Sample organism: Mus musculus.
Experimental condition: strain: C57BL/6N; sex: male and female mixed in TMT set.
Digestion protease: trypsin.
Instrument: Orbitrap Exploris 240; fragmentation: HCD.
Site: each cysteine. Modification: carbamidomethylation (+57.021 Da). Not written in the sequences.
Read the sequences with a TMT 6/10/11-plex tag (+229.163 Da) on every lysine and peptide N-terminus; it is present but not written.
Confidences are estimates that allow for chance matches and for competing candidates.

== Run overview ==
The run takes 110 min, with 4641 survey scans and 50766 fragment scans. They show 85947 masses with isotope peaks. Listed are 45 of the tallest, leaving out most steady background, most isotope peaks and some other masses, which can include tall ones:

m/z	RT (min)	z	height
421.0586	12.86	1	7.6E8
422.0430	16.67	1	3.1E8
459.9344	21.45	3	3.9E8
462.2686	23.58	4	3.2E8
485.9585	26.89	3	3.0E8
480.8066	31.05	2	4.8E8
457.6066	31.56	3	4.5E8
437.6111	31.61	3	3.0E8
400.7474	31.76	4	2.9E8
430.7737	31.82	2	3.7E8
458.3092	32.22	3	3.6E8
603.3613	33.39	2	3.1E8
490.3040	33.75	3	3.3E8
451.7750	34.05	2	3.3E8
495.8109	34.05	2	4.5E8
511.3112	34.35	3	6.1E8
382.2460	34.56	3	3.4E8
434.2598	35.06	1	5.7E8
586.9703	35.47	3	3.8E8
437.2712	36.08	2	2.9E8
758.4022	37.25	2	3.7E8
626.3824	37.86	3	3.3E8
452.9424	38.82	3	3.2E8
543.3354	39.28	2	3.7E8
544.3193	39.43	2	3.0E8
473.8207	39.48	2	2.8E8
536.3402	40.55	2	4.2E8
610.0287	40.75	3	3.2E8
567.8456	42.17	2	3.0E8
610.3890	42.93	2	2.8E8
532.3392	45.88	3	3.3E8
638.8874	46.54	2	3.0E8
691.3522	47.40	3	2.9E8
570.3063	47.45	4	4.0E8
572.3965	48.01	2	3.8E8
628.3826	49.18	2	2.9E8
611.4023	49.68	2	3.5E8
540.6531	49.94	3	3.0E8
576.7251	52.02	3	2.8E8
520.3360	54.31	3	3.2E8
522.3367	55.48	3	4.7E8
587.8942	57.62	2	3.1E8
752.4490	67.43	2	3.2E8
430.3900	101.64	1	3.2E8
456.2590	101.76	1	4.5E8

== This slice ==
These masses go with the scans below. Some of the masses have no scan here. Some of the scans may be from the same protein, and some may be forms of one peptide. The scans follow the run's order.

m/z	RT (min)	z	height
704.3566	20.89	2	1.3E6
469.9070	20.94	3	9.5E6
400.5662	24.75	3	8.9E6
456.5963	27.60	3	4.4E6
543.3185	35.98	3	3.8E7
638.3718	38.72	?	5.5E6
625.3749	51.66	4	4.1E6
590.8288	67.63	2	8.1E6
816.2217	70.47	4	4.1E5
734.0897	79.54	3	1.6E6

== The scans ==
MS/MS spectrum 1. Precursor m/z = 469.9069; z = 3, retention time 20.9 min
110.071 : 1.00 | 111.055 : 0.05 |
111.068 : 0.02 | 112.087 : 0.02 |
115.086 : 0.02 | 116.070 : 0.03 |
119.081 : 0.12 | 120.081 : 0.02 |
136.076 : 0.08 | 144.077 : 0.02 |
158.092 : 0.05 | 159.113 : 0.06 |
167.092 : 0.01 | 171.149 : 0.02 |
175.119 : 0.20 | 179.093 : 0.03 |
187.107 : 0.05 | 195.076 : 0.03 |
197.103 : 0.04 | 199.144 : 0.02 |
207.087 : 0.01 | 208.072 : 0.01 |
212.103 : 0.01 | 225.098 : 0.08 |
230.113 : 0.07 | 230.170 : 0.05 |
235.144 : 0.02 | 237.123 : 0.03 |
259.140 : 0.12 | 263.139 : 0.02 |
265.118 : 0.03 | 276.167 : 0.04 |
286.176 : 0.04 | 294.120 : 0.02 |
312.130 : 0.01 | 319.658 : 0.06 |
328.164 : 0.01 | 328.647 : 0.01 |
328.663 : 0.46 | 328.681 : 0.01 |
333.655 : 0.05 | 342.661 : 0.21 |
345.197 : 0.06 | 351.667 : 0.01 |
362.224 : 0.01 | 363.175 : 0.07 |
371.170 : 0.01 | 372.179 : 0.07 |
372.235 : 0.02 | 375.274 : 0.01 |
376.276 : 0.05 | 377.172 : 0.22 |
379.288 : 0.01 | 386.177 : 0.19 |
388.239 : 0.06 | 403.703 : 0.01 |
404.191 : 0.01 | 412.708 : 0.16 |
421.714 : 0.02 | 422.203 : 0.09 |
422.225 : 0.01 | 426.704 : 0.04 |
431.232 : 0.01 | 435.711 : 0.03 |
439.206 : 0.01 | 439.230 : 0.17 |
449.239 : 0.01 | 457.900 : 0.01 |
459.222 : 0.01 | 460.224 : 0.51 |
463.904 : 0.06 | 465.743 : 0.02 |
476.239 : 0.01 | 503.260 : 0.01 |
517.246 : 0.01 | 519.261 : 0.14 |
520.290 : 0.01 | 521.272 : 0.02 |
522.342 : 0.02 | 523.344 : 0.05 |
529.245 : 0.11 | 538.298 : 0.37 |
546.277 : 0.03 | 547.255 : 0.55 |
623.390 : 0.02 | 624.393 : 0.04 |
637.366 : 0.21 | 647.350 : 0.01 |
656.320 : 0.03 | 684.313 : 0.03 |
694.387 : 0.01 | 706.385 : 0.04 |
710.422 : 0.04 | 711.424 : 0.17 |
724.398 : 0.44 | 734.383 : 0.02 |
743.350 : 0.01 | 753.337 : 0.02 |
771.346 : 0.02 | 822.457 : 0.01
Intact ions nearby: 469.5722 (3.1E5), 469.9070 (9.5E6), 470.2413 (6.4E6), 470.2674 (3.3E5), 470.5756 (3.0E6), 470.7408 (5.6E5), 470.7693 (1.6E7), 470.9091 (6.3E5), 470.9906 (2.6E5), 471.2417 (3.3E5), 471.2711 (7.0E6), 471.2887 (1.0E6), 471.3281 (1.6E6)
Rank 1: DDSHSVVYTR
Confidence: very strong
Source protein: Amino acid transporter heavy chain SLC3A1 (Slc3a1, Q91WV7)
Fragment matches: 110.071 -> imm(H); 112.087 -> imm(R-NH3); 136.076 -> imm(Y); 158.092 -> y1-NH3+; 159.113 -> int. SV-CO; 171.149 -> int. VV-CO; 175.119 -> y1+; 187.107 -> int. SV; 197.103 -> int. SH-CO; 199.144 -> int. VV; 207.087 -> int. SH-H2O; 225.098 -> int. SH; 230.170 -> whole tag; 235.144 -> int. VY-CO; 237.123 -> int. YT-CO; 259.140 -> y2-NH3+; 263.139 -> int. VY; 265.118 -> int. YT; 276.167 -> y2+; 286.176 -> int. SVV; 294.120 -> int. SHS-H2O; 312.130 -> int. SHS; 333.655 -> b4-H2O++; 342.661 -> b4++; 345.197 -> b1+; 377.172 -> b5-H2O++; 386.177 -> b5++; 422.203 -> y3-NH3+; 422.225 -> y7-H2O++; 426.704 -> b6-H2O++; 431.232 -> y7++; 435.711 -> b6++; 439.230 -> y3+; 449.239 -> int. SVVY; 460.224 -> b2+; 463.904 -> p-H2O+++; 465.743 -> y8-H2O++; 476.239 -> b7-H2O++; 519.261 -> a3+; 520.290 -> y4-H2O+; 521.272 -> y4-NH3+; 529.245 -> b3-H2O+; 538.298 -> y4+; 547.255 -> b3+; 637.366 -> y5+; 656.320 -> a4+; 684.313 -> b4+; 706.385 -> y6-H2O+; 724.398 -> y6+; 743.350 -> a5+; 753.337 -> b5-H2O+; 771.346 -> b5+

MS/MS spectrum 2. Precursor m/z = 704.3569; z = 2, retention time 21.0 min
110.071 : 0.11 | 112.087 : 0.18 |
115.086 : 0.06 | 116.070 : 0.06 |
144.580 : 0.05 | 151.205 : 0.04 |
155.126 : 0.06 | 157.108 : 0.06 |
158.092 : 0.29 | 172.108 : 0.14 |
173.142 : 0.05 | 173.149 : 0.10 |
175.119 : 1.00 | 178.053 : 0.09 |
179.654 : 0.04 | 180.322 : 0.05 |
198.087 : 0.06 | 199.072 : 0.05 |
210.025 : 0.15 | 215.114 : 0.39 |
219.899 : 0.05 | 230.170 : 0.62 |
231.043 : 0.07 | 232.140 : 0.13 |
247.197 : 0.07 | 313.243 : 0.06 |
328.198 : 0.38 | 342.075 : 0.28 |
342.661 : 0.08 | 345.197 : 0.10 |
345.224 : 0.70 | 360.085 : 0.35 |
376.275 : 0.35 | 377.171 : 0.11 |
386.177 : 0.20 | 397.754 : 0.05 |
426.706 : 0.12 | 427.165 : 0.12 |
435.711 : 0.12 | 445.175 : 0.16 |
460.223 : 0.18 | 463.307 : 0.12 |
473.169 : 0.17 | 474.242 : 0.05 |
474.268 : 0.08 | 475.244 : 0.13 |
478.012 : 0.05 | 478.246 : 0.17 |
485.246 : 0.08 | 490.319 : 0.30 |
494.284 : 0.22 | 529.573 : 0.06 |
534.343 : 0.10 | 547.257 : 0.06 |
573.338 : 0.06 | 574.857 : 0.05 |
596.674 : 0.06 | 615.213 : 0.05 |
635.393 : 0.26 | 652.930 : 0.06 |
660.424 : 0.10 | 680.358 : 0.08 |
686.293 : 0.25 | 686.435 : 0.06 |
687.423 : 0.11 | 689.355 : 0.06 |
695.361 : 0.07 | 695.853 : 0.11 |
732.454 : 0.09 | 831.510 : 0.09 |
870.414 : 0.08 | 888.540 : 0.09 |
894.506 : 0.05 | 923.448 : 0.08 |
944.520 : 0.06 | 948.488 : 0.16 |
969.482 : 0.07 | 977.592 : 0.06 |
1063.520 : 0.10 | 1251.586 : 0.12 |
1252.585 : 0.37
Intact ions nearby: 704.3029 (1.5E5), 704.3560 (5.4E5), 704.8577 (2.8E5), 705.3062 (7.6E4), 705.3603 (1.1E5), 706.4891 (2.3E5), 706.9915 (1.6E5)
Same neutral mass as scan 1, at another charge and at about the same time. The peaks in common include that scan's b1+, b2+, b3+, b5++, b6++ and y1+.
Rank 1: DDSHSVVYTR
Confidence: very strong
Source protein: Amino acid transporter heavy chain SLC3A1 (Slc3a1, Q91WV7)
Fragment matches: 110.071 -> imm(H); 112.087 -> imm(R-NH3); 157.108 -> y1-H2O+; 158.092 -> y1-NH3+; 175.119 -> y1+; 230.170 -> whole tag; 345.197 -> b1+; 377.171 -> b5-H2O++; 386.177 -> b5++; 426.706 -> b6-H2O++; 435.711 -> b6++; 460.223 -> b2+; 485.246 -> b7++; 547.257 -> b3+; 870.414 -> b6+; 948.488 -> y8+; 969.482 -> b7+; 1063.520 -> y9+

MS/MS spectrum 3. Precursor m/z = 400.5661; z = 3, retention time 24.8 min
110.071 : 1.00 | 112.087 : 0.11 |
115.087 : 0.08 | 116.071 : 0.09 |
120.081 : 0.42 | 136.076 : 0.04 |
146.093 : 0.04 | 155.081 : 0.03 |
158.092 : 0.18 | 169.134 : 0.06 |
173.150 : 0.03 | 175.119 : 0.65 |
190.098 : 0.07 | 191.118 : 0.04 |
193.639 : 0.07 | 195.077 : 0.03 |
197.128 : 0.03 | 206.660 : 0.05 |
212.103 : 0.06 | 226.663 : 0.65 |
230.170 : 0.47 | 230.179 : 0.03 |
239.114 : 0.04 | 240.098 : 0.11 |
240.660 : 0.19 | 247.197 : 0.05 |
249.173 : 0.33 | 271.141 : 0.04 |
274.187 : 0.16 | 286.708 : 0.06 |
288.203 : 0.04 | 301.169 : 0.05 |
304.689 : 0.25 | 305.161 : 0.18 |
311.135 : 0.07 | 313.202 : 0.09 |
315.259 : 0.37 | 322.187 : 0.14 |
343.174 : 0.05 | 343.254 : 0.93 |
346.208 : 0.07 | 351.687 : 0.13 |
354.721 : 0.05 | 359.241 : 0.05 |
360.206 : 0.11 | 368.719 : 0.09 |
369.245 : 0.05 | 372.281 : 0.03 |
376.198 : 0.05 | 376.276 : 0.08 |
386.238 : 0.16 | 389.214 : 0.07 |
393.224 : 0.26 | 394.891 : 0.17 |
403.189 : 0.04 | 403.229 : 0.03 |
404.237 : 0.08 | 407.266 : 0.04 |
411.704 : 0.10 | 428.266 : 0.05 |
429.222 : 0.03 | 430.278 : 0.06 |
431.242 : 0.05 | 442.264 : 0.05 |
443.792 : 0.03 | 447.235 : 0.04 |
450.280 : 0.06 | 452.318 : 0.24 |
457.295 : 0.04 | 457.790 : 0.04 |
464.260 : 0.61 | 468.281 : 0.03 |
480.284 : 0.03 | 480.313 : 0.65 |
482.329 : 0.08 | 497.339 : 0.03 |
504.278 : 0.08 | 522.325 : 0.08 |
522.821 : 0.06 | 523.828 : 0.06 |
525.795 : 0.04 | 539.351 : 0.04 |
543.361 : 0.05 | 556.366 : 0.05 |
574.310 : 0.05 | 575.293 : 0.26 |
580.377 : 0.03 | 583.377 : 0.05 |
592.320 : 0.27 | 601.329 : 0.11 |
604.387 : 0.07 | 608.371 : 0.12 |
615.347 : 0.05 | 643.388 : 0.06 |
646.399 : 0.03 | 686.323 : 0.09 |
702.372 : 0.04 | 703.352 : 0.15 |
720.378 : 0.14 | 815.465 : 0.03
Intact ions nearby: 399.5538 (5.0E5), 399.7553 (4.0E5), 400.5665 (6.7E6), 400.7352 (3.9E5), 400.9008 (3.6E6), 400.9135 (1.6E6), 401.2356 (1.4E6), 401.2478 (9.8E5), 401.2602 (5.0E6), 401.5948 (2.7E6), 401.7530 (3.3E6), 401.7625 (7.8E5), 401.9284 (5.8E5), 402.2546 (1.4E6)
Rank 1: LHQQAAFR
Confidence: very strong
Source protein: Amino acid transporter heavy chain SLC3A1 (Slc3a1, Q91WV7)
Fragment matches: 110.071 -> imm(H); 112.087 -> imm(R-NH3); 120.081 -> imm(F); 158.092 -> y1-NH3+; 175.119 -> y1+; 230.170 -> whole tag; 240.660 -> b2++; 271.141 -> int. QAA; 304.689 -> b3++; 305.161 -> y2-NH3+; 315.259 -> a1+; 322.187 -> y2+; 343.254 -> b1+; 360.206 -> b4-NH3++; 368.719 -> b4++; 376.198 -> y3-NH3+; 393.224 -> y3+; 394.891 -> p-NH3+++; 404.237 -> b5++; 429.222 -> y7++; 431.242 -> b6-NH3++; 447.235 -> y4-NH3+; 452.318 -> a2+; 464.260 -> y4+; 480.313 -> b2+; 575.293 -> y5-NH3+; 580.377 -> a3+; 592.320 -> y5+; 608.371 -> b3+; 703.352 -> y6-NH3+; 720.378 -> y6+

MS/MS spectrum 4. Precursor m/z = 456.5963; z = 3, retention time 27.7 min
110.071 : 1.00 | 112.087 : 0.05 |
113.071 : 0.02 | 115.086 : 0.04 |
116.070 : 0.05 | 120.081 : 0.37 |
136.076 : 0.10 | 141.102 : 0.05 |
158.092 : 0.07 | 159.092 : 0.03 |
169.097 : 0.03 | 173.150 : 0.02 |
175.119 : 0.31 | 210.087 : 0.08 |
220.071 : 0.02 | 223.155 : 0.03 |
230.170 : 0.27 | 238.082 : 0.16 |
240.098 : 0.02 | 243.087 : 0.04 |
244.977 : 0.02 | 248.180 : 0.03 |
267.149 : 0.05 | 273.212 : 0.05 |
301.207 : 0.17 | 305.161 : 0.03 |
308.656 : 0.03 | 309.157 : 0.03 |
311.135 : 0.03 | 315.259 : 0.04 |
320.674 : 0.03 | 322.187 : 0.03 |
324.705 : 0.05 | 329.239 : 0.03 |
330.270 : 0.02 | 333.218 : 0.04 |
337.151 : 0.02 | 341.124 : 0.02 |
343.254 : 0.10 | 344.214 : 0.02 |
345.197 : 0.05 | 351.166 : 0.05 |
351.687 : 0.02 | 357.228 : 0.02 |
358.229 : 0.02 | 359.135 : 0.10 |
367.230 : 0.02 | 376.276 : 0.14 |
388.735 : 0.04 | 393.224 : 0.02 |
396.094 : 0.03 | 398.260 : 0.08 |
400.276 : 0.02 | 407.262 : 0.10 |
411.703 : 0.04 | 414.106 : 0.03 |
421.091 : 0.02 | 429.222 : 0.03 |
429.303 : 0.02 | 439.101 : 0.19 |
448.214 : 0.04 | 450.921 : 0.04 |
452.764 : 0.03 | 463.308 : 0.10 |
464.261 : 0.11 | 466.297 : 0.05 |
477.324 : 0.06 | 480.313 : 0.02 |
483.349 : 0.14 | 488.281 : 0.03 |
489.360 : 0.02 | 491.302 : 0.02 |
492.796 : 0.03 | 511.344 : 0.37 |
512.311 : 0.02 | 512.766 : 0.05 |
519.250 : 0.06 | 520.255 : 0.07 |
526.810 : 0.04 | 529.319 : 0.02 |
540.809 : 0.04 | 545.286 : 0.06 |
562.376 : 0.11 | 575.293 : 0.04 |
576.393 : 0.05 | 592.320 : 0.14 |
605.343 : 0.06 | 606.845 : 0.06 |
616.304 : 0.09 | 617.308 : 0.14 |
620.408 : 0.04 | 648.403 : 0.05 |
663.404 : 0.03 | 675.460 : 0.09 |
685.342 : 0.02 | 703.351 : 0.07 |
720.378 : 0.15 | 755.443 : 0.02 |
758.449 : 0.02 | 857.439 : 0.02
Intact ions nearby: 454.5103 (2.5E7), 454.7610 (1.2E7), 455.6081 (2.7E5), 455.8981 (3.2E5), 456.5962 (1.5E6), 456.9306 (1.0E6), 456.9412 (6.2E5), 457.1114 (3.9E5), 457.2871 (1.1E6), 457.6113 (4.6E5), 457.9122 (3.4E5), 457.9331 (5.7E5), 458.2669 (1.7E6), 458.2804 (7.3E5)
Compared with scan 3, this peptide measures about 168.09 Da heavier. The peaks in common include scan 3's y1+, y2+, y3+, y4+, y5+, y6+ and y7++. Shifted by that mass, divided by the ion's charge: that scan's b1+ to 511.344 (b3+ here), b2+ to 648.403 (b4+ here), b2++ to 324.705 (b4++ here), b3++ to 388.735 (b5++ here), b4++ to 452.764 (b6++ here).
Rank 1: APLHQQAAFR
Confidence: very strong
Source protein: Amino acid transporter heavy chain SLC3A1 (Slc3a1, Q91WV7)
Fragment matches: 110.071 -> imm(H); 112.087 -> imm(R-NH3); 120.081 -> imm(F); 158.092 -> y1-NH3+; 175.119 -> y1+; 230.170 -> whole tag; 273.212 -> a1+; 301.207 -> b1+; 305.161 -> y2-NH3+; 322.187 -> y2+; 324.705 -> b4++; 388.735 -> b5++; 393.224 -> y3+; 398.260 -> b2+; 429.222 -> y7++; 450.921 -> p-NH3+++; 452.764 -> b6++; 464.261 -> y4+; 483.349 -> a3+; 488.281 -> b7++; 511.344 -> b3+; 575.293 -> y5-NH3+; 592.320 -> y5+; 620.408 -> a4+; 648.403 -> b4+; 703.351 -> y6-NH3+; 720.378 -> y6+; 758.449 -> b5-H2O+; 857.439 -> y7+

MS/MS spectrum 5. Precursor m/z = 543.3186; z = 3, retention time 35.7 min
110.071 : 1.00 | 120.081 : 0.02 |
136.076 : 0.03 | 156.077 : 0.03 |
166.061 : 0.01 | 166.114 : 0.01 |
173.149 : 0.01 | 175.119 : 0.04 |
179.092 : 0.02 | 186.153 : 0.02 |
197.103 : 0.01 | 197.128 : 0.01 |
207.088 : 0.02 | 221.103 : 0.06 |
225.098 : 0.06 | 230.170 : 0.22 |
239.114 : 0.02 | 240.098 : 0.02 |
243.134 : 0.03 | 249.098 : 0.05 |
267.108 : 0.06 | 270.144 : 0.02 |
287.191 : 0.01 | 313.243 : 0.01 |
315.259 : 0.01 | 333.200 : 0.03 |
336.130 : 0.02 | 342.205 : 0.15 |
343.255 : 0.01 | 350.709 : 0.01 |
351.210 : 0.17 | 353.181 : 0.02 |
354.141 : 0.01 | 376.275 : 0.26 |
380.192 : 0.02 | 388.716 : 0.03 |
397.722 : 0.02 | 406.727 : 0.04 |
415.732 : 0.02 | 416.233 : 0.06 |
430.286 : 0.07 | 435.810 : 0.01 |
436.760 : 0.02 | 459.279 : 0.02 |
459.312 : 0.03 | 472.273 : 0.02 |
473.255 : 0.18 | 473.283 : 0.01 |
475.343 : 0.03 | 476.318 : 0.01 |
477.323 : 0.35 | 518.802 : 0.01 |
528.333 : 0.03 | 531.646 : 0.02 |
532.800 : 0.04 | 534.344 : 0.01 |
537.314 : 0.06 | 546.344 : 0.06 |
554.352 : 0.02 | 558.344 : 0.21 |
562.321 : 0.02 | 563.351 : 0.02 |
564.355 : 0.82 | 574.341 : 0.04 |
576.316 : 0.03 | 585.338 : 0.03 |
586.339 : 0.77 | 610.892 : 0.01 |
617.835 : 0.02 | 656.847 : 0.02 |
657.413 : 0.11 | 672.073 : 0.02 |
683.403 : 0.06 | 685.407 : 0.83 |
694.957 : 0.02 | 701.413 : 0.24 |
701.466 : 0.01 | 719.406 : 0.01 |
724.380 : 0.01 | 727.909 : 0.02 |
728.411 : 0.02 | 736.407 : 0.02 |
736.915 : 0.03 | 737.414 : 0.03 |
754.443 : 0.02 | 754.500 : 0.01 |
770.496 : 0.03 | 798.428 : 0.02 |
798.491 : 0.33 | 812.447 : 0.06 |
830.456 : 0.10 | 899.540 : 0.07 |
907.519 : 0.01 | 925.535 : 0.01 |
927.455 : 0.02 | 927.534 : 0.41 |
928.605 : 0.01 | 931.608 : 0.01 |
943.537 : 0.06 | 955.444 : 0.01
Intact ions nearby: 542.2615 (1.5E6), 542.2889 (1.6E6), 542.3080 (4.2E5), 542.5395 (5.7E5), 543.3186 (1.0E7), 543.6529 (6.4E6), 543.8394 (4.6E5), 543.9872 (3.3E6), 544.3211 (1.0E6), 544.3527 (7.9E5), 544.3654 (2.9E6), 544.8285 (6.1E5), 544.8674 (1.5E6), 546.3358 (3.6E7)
Rank 1: GEGLVLEHSTK
Confidence: very strong
Source protein: Amino acid transporter heavy chain SLC3A1 (Slc3a1, Q91WV7)
Fragment matches: 110.071 -> imm(H); 197.103 -> int. HS-CO; 207.088 -> int. HS-H2O; 225.098 -> int. HS; 230.170 -> whole tag; 239.114 -> int. EH-CO; 243.134 -> int. LE; 249.098 -> int. EH-H2O; 267.108 -> int. EH; 287.191 -> b1+; 336.130 -> int. EHS-H2O; 342.205 -> y4-H2O++; 351.210 -> y4++; 354.141 -> int. EHS; 376.275 -> y1+; 380.192 -> int. LEH; 406.727 -> y5-H2O++; 415.732 -> y5++; 416.233 -> b2+; 459.312 -> y2-H2O+; 472.273 -> y6++; 473.255 -> b3+; 477.323 -> y2+; 532.800 -> b8++; 537.314 -> p-H2O+++; 546.344 -> y3-H2O+; 558.344 -> a4+; 564.355 -> y3+; 576.316 -> b9++; 586.339 -> b4+; 617.835 -> b10-H2O++; 657.413 -> a5+; 683.403 -> y4-H2O+; 685.407 -> b5+; 701.413 -> y4+; 770.496 -> a6+; 798.491 -> b6+; 812.447 -> y5-H2O+; 830.456 -> y5+; 899.540 -> a7+; 925.535 -> y6-H2O+; 927.534 -> b7+; 943.537 -> y6+

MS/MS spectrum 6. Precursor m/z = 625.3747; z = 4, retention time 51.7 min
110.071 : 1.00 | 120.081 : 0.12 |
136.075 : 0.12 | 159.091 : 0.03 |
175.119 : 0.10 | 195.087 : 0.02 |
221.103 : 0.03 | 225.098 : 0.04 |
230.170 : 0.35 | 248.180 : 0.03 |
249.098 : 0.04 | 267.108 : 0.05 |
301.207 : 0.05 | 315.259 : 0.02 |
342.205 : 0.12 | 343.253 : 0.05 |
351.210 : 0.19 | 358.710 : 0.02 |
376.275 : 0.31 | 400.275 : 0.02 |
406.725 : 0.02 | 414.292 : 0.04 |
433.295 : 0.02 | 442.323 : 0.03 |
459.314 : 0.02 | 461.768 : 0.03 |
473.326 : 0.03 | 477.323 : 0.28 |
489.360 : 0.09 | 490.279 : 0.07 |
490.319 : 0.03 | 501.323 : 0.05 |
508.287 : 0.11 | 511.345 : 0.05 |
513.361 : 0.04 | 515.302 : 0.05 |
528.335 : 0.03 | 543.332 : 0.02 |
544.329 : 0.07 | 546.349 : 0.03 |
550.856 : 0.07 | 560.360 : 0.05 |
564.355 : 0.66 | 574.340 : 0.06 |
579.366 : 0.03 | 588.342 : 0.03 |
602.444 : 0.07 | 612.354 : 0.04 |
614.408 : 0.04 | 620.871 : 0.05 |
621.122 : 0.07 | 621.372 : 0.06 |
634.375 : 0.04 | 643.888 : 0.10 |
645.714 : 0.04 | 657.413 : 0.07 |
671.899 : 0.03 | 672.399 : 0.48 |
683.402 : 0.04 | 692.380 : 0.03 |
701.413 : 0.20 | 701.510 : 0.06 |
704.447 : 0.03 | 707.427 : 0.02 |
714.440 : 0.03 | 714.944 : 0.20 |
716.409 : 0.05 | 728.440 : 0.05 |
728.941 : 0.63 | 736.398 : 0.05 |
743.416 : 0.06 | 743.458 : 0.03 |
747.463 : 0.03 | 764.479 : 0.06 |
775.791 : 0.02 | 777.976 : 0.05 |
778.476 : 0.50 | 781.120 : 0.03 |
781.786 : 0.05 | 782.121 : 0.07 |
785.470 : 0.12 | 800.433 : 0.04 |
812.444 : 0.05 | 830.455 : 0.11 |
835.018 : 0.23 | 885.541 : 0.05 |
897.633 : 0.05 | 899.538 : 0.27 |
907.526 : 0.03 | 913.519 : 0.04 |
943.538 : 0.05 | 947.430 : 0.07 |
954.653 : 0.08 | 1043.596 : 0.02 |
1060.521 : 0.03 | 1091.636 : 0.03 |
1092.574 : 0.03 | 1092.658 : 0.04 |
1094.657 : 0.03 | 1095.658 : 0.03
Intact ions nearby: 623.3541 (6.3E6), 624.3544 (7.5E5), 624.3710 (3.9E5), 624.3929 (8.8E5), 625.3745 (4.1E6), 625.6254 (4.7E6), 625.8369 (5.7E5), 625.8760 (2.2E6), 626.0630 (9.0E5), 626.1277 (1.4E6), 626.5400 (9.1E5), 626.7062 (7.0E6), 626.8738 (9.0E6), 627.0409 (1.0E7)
Compared with scan 5, this peptide measures about 870.54 Da heavier. Shared peaks include that scan's y1+, y2+, y3+, y4+, y4++, y5+ and y6+.
Rank 1: AISLEKGEGLVLEHSTK
Confidence: very strong
Source protein: Amino acid transporter heavy chain SLC3A1 (Slc3a1, Q91WV7)
Fragment matches: 110.071 -> imm(H); 225.098 -> int. HS; 230.170 -> whole tag; 249.098 -> int. EH-H2O; 267.108 -> int. EH; 301.207 -> b1+; 342.205 -> y4-H2O++; 351.210 -> y4++; 376.275 -> y1+; 406.725 -> y5-H2O++; 414.292 -> b2+; 459.314 -> y2-H2O+; 473.326 -> a3+; 477.323 -> y2+; 501.323 -> b3+; 544.329 -> int. EKG; 546.349 -> y3-H2O+; 550.856 -> b6++; 564.355 -> y3+; 579.366 -> b7++; 614.408 -> b4+; 620.871 -> p-H2O++++; 621.122 -> p-NH3++++; 621.372 -> p-NH3++++ isotope; 643.888 -> b8++; 645.714 -> b14+++; 657.413 -> int. LEKG; 672.399 -> b9++; 683.402 -> y4-H2O+; 701.413 -> y4+; 728.941 -> b10++; 778.476 -> b11++; 812.444 -> y5-H2O+; 830.455 -> y5+; 835.018 -> b12++; 899.538 -> b13++; 943.538 -> y6+

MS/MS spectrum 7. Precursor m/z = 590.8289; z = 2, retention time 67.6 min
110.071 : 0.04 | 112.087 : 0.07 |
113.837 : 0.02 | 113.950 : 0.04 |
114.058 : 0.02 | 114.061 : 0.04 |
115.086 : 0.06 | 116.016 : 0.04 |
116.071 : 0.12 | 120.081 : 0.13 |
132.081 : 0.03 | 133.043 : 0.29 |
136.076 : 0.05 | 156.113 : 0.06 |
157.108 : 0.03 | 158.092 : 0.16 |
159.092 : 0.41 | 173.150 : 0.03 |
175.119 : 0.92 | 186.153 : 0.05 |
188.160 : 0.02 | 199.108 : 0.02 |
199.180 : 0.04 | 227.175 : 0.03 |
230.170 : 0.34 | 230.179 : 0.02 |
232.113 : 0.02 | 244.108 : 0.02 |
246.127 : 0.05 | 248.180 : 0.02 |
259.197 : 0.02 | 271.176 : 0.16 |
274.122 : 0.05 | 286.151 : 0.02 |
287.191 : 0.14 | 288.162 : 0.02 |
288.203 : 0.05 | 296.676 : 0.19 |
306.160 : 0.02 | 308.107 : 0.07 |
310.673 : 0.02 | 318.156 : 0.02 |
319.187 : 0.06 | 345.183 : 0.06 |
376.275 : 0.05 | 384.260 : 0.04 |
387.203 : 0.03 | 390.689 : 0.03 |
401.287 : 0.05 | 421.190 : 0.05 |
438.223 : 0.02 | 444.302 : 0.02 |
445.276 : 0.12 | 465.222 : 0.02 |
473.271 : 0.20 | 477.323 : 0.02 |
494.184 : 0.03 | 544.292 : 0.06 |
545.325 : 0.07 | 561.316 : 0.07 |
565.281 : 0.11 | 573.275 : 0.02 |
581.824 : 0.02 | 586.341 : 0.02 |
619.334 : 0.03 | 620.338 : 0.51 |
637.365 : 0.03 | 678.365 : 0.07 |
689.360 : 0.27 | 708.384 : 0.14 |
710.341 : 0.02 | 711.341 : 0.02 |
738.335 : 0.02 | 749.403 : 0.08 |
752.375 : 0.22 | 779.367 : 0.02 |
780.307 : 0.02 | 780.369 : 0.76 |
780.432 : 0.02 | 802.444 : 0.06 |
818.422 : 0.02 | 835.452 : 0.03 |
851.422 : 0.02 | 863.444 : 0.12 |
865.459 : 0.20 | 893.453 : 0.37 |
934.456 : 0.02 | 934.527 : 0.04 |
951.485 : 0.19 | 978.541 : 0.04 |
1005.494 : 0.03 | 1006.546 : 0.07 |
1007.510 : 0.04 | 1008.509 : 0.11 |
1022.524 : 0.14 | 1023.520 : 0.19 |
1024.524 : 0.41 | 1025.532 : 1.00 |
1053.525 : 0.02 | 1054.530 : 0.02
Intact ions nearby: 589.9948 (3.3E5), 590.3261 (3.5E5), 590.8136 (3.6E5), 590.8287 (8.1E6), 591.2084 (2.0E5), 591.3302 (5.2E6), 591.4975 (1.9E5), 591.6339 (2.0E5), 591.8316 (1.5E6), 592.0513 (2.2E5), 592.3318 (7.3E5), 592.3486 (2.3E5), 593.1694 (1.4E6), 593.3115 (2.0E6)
Rank 1: GWFCLLR
Confidence: very strong
Source protein: Amino acid transporter heavy chain SLC3A1 (Slc3a1, Q91WV7)
Fragment matches: 112.087 -> imm(R-NH3); 120.081 -> imm(F); 133.043 -> imm(C(cam)); 157.108 -> y1-H2O+; 158.092 -> y1-NH3+; 159.092 -> imm(W); 175.119 -> y1+; 199.180 -> int. LL-CO; 227.175 -> int. LL; 230.170 -> whole tag; 246.127 -> int. CL-CO; 259.197 -> a1+; 271.176 -> y2-NH3+; 274.122 -> int. CL; 287.191 -> b1+; 288.203 -> y2+; 308.107 -> int. FC; 384.260 -> y3-NH3+; 387.203 -> int. CLL; 401.287 -> y3+; 421.190 -> int. FCL; 445.276 -> a2+; 473.271 -> b2+; 494.184 -> int. WFC; 544.292 -> y4-NH3+; 561.316 -> y4+; 581.824 -> p-H2O++; 620.338 -> b3+; 708.384 -> y5+; 752.375 -> a4+; 780.369 -> b4+; 865.459 -> a5+; 893.453 -> b5+; 978.541 -> a6+; 1006.546 -> b6+

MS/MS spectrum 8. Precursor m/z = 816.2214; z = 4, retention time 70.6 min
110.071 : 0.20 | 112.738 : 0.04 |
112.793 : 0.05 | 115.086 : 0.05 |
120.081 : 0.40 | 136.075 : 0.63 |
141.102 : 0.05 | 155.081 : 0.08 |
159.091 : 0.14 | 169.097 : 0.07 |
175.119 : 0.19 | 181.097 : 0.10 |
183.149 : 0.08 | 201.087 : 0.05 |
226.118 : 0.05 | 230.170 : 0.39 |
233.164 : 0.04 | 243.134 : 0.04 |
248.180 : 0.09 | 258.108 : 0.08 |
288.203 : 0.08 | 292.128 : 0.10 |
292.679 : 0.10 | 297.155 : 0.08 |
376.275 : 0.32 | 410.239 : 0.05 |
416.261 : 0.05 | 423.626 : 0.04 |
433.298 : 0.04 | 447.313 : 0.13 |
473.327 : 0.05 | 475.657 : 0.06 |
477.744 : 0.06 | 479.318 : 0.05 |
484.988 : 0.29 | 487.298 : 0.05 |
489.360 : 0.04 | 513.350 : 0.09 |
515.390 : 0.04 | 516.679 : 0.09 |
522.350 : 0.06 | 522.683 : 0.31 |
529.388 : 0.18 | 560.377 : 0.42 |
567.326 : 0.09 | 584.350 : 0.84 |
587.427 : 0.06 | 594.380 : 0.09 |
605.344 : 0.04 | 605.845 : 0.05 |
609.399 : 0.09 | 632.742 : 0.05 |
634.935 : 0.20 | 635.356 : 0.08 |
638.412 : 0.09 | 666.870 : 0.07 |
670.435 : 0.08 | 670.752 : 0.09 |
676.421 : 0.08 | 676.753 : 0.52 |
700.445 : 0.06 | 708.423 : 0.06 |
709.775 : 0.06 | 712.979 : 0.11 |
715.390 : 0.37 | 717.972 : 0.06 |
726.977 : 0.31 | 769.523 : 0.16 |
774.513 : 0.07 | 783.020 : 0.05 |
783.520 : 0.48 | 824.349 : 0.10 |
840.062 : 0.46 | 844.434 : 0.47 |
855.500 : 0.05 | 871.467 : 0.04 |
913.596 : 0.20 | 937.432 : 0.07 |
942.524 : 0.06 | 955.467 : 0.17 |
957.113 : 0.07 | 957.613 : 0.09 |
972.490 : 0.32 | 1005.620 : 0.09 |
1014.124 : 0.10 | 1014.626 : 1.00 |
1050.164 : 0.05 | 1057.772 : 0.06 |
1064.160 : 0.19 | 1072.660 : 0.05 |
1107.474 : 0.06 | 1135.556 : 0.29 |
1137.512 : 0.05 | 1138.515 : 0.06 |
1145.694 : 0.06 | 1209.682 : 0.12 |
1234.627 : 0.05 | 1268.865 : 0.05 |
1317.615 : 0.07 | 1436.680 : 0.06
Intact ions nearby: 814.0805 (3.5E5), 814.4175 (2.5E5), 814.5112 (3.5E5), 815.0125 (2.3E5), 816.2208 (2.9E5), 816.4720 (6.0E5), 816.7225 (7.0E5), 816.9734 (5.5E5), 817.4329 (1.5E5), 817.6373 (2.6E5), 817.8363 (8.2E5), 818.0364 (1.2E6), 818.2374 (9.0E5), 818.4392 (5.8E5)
Rank 1: KLKPNPSLLFSDVYQEMPAQLR
Confidence: very strong
Source protein: 2-oxoisovalerate dehydrogenase subunit alpha, mitochondrial (Bckdha, P50136)
Fragment matches: 120.081 -> imm(F); 136.075 -> imm(Y); 141.102 -> int. PA-CO; 169.097 -> int. PA; 175.119 -> y1+; 230.170 -> whole tag; 258.108 -> int. QE; 288.203 -> y2+; 292.128 -> int. YQ; 292.679 -> y5++; 297.155 -> int. PAQ; 410.239 -> int. PAQL; 416.261 -> y3+; 423.626 -> b5+++; 477.744 -> y8-H2O++; 484.988 -> b7+++; 487.298 -> y4+; 522.683 -> b8+++; 529.388 -> b3++; 560.377 -> b9+++; 567.326 -> y5-NH3+; 584.350 -> y5+; 587.427 -> b1+; 609.399 -> b10+++; 634.935 -> b5++; 638.412 -> b11+++; 676.753 -> b12+++; 709.775 -> b13+++; 715.390 -> y6+; 717.972 -> b7-H2O++; 726.977 -> b7++; 774.513 -> b8-H2O++; 783.520 -> b8++; 840.062 -> b9++; 844.434 -> y7+; 913.596 -> b10++; 955.467 -> y8-NH3+; 957.113 -> b11++; 957.613 -> b11++ isotope; 972.490 -> y8+; 1005.620 -> b12-H2O++; 1014.626 -> b12++; 1057.772 -> b3+; 1064.160 -> b13++; 1135.556 -> y9+; 1145.694 -> b14++; 1234.627 -> y10+; 1268.865 -> b5+; 1436.680 -> y12+

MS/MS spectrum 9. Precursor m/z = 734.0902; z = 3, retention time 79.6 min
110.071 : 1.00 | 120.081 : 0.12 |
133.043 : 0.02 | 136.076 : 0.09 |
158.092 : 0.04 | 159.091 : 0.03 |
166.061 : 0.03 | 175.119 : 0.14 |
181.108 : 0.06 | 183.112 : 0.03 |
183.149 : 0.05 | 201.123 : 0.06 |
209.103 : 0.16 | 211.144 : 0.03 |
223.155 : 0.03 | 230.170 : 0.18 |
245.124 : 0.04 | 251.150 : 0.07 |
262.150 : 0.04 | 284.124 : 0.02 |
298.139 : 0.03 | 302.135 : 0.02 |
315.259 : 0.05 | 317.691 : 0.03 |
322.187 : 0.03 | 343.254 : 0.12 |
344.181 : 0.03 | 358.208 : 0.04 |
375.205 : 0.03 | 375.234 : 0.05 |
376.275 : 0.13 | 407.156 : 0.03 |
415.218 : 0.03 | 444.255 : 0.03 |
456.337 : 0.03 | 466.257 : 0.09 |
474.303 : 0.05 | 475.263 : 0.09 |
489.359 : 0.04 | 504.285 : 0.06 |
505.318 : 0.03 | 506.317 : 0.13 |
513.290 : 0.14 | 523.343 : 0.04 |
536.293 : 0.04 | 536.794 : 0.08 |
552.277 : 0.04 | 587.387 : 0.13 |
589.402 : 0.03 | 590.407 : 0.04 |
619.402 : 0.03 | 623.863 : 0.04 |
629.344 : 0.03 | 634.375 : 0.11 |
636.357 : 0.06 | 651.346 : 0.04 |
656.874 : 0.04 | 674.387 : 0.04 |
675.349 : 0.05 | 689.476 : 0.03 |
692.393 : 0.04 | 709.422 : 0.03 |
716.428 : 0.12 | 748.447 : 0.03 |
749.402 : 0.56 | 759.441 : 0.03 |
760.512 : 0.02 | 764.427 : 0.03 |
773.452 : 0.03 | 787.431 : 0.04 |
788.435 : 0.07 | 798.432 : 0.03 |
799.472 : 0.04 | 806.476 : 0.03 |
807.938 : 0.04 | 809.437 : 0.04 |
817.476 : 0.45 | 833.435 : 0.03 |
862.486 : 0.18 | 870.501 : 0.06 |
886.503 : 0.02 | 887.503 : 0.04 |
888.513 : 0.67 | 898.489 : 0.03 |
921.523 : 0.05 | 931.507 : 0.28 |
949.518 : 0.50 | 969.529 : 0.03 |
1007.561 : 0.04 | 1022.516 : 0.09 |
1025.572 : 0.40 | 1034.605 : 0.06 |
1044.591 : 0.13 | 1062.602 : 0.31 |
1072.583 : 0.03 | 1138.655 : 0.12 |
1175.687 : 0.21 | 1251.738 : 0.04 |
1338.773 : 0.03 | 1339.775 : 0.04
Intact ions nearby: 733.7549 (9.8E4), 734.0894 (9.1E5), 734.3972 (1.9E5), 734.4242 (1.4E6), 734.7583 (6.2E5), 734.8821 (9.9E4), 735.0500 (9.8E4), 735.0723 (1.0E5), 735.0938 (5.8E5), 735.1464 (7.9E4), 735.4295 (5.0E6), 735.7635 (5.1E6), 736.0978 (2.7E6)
Rank 1: LYQDLSLLHATELVLSR
Confidence: very strong
Source protein: Amino acid transporter heavy chain SLC3A1 (Slc3a1, Q91WV7)
Fragment matches: 110.071 -> imm(H); 136.076 -> imm(Y); 158.092 -> y1-NH3+; 175.119 -> y1+; 181.108 -> int. HA-CO; 183.112 -> int. LS-H2O; 201.123 -> int. LS; 209.103 -> int. HA; 223.155 -> int. LH-CO; 230.170 -> whole tag; 245.124 -> y2-NH3+; 251.150 -> int. LH; 262.150 -> y2+; 284.124 -> int. ATE-H2O; 302.135 -> int. ATE; 315.259 -> a1+; 322.187 -> int. LHA; 343.254 -> b1+; 344.181 -> int. TEL; 358.208 -> y3-NH3+; 375.234 -> y3+; 407.156 -> int. YQD; 415.218 -> int. ATEL; 474.303 -> y4+; 504.285 -> y9-H2O++; 506.317 -> b2+; 513.290 -> y9++; 587.387 -> y5+; 634.375 -> b3+; 656.874 -> b9++; 692.393 -> b10++; 716.428 -> y6+; 749.402 -> b4+; 798.432 -> b12-H2O++; 799.472 -> y7-H2O+; 817.476 -> y7+; 862.486 -> b5+; 870.501 -> y8-H2O+; 888.513 -> y8+; 921.523 -> a6+; 931.507 -> b6-H2O+; 949.518 -> b6+; 1007.561 -> y9-H2O+; 1025.572 -> y9+; 1034.605 -> a7+; 1044.591 -> b7-H2O+; 1062.602 -> b7+; 1138.655 -> y10+; 1175.687 -> b8+; 1251.738 -> y11+; 1338.773 -> y12+; 1339.775 -> y12+ isotope
Further peaks fit a co-eluting peptide: LLYECNPIAYVMEK, 3+, precursor 734.40. Ions: 376.275 -> y1+; 456.337 -> b2+; 505.318 -> y2+; 619.402 -> b3+; 636.357 -> y3+; 748.447 -> b4+; 898.489 -> y5+; 969.529 -> y6+; 1022.516 -> b6+

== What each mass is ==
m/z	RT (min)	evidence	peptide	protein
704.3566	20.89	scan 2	DDSHSVVYTR	Slc3a1
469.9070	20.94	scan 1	DDSHSVVYTR	Slc3a1
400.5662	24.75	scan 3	LHQQAAFR	Slc3a1
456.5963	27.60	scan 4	APLHQQAAFR	Slc3a1
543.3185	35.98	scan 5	GEGLVLEHSTK	Slc3a1
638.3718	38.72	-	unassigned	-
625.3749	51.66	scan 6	AISLEKGEGLVLEHSTK	Slc3a1
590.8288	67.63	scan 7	GWFCLLR	Slc3a1
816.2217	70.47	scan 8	KLKPNPSLLFSDVYQEMPAQLR	Bckdha
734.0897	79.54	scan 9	LYQDLSLLHATELVLSR	Slc3a1

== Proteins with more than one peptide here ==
- Scans 1, 2, 3, 4, 5, 6, 7 and 9: 7 peptides of Amino acid transporter heavy chain SLC3A1 (Slc3a1, Q91WV7). These scans cover residues 550-583 and 637-663 of its 685 residues.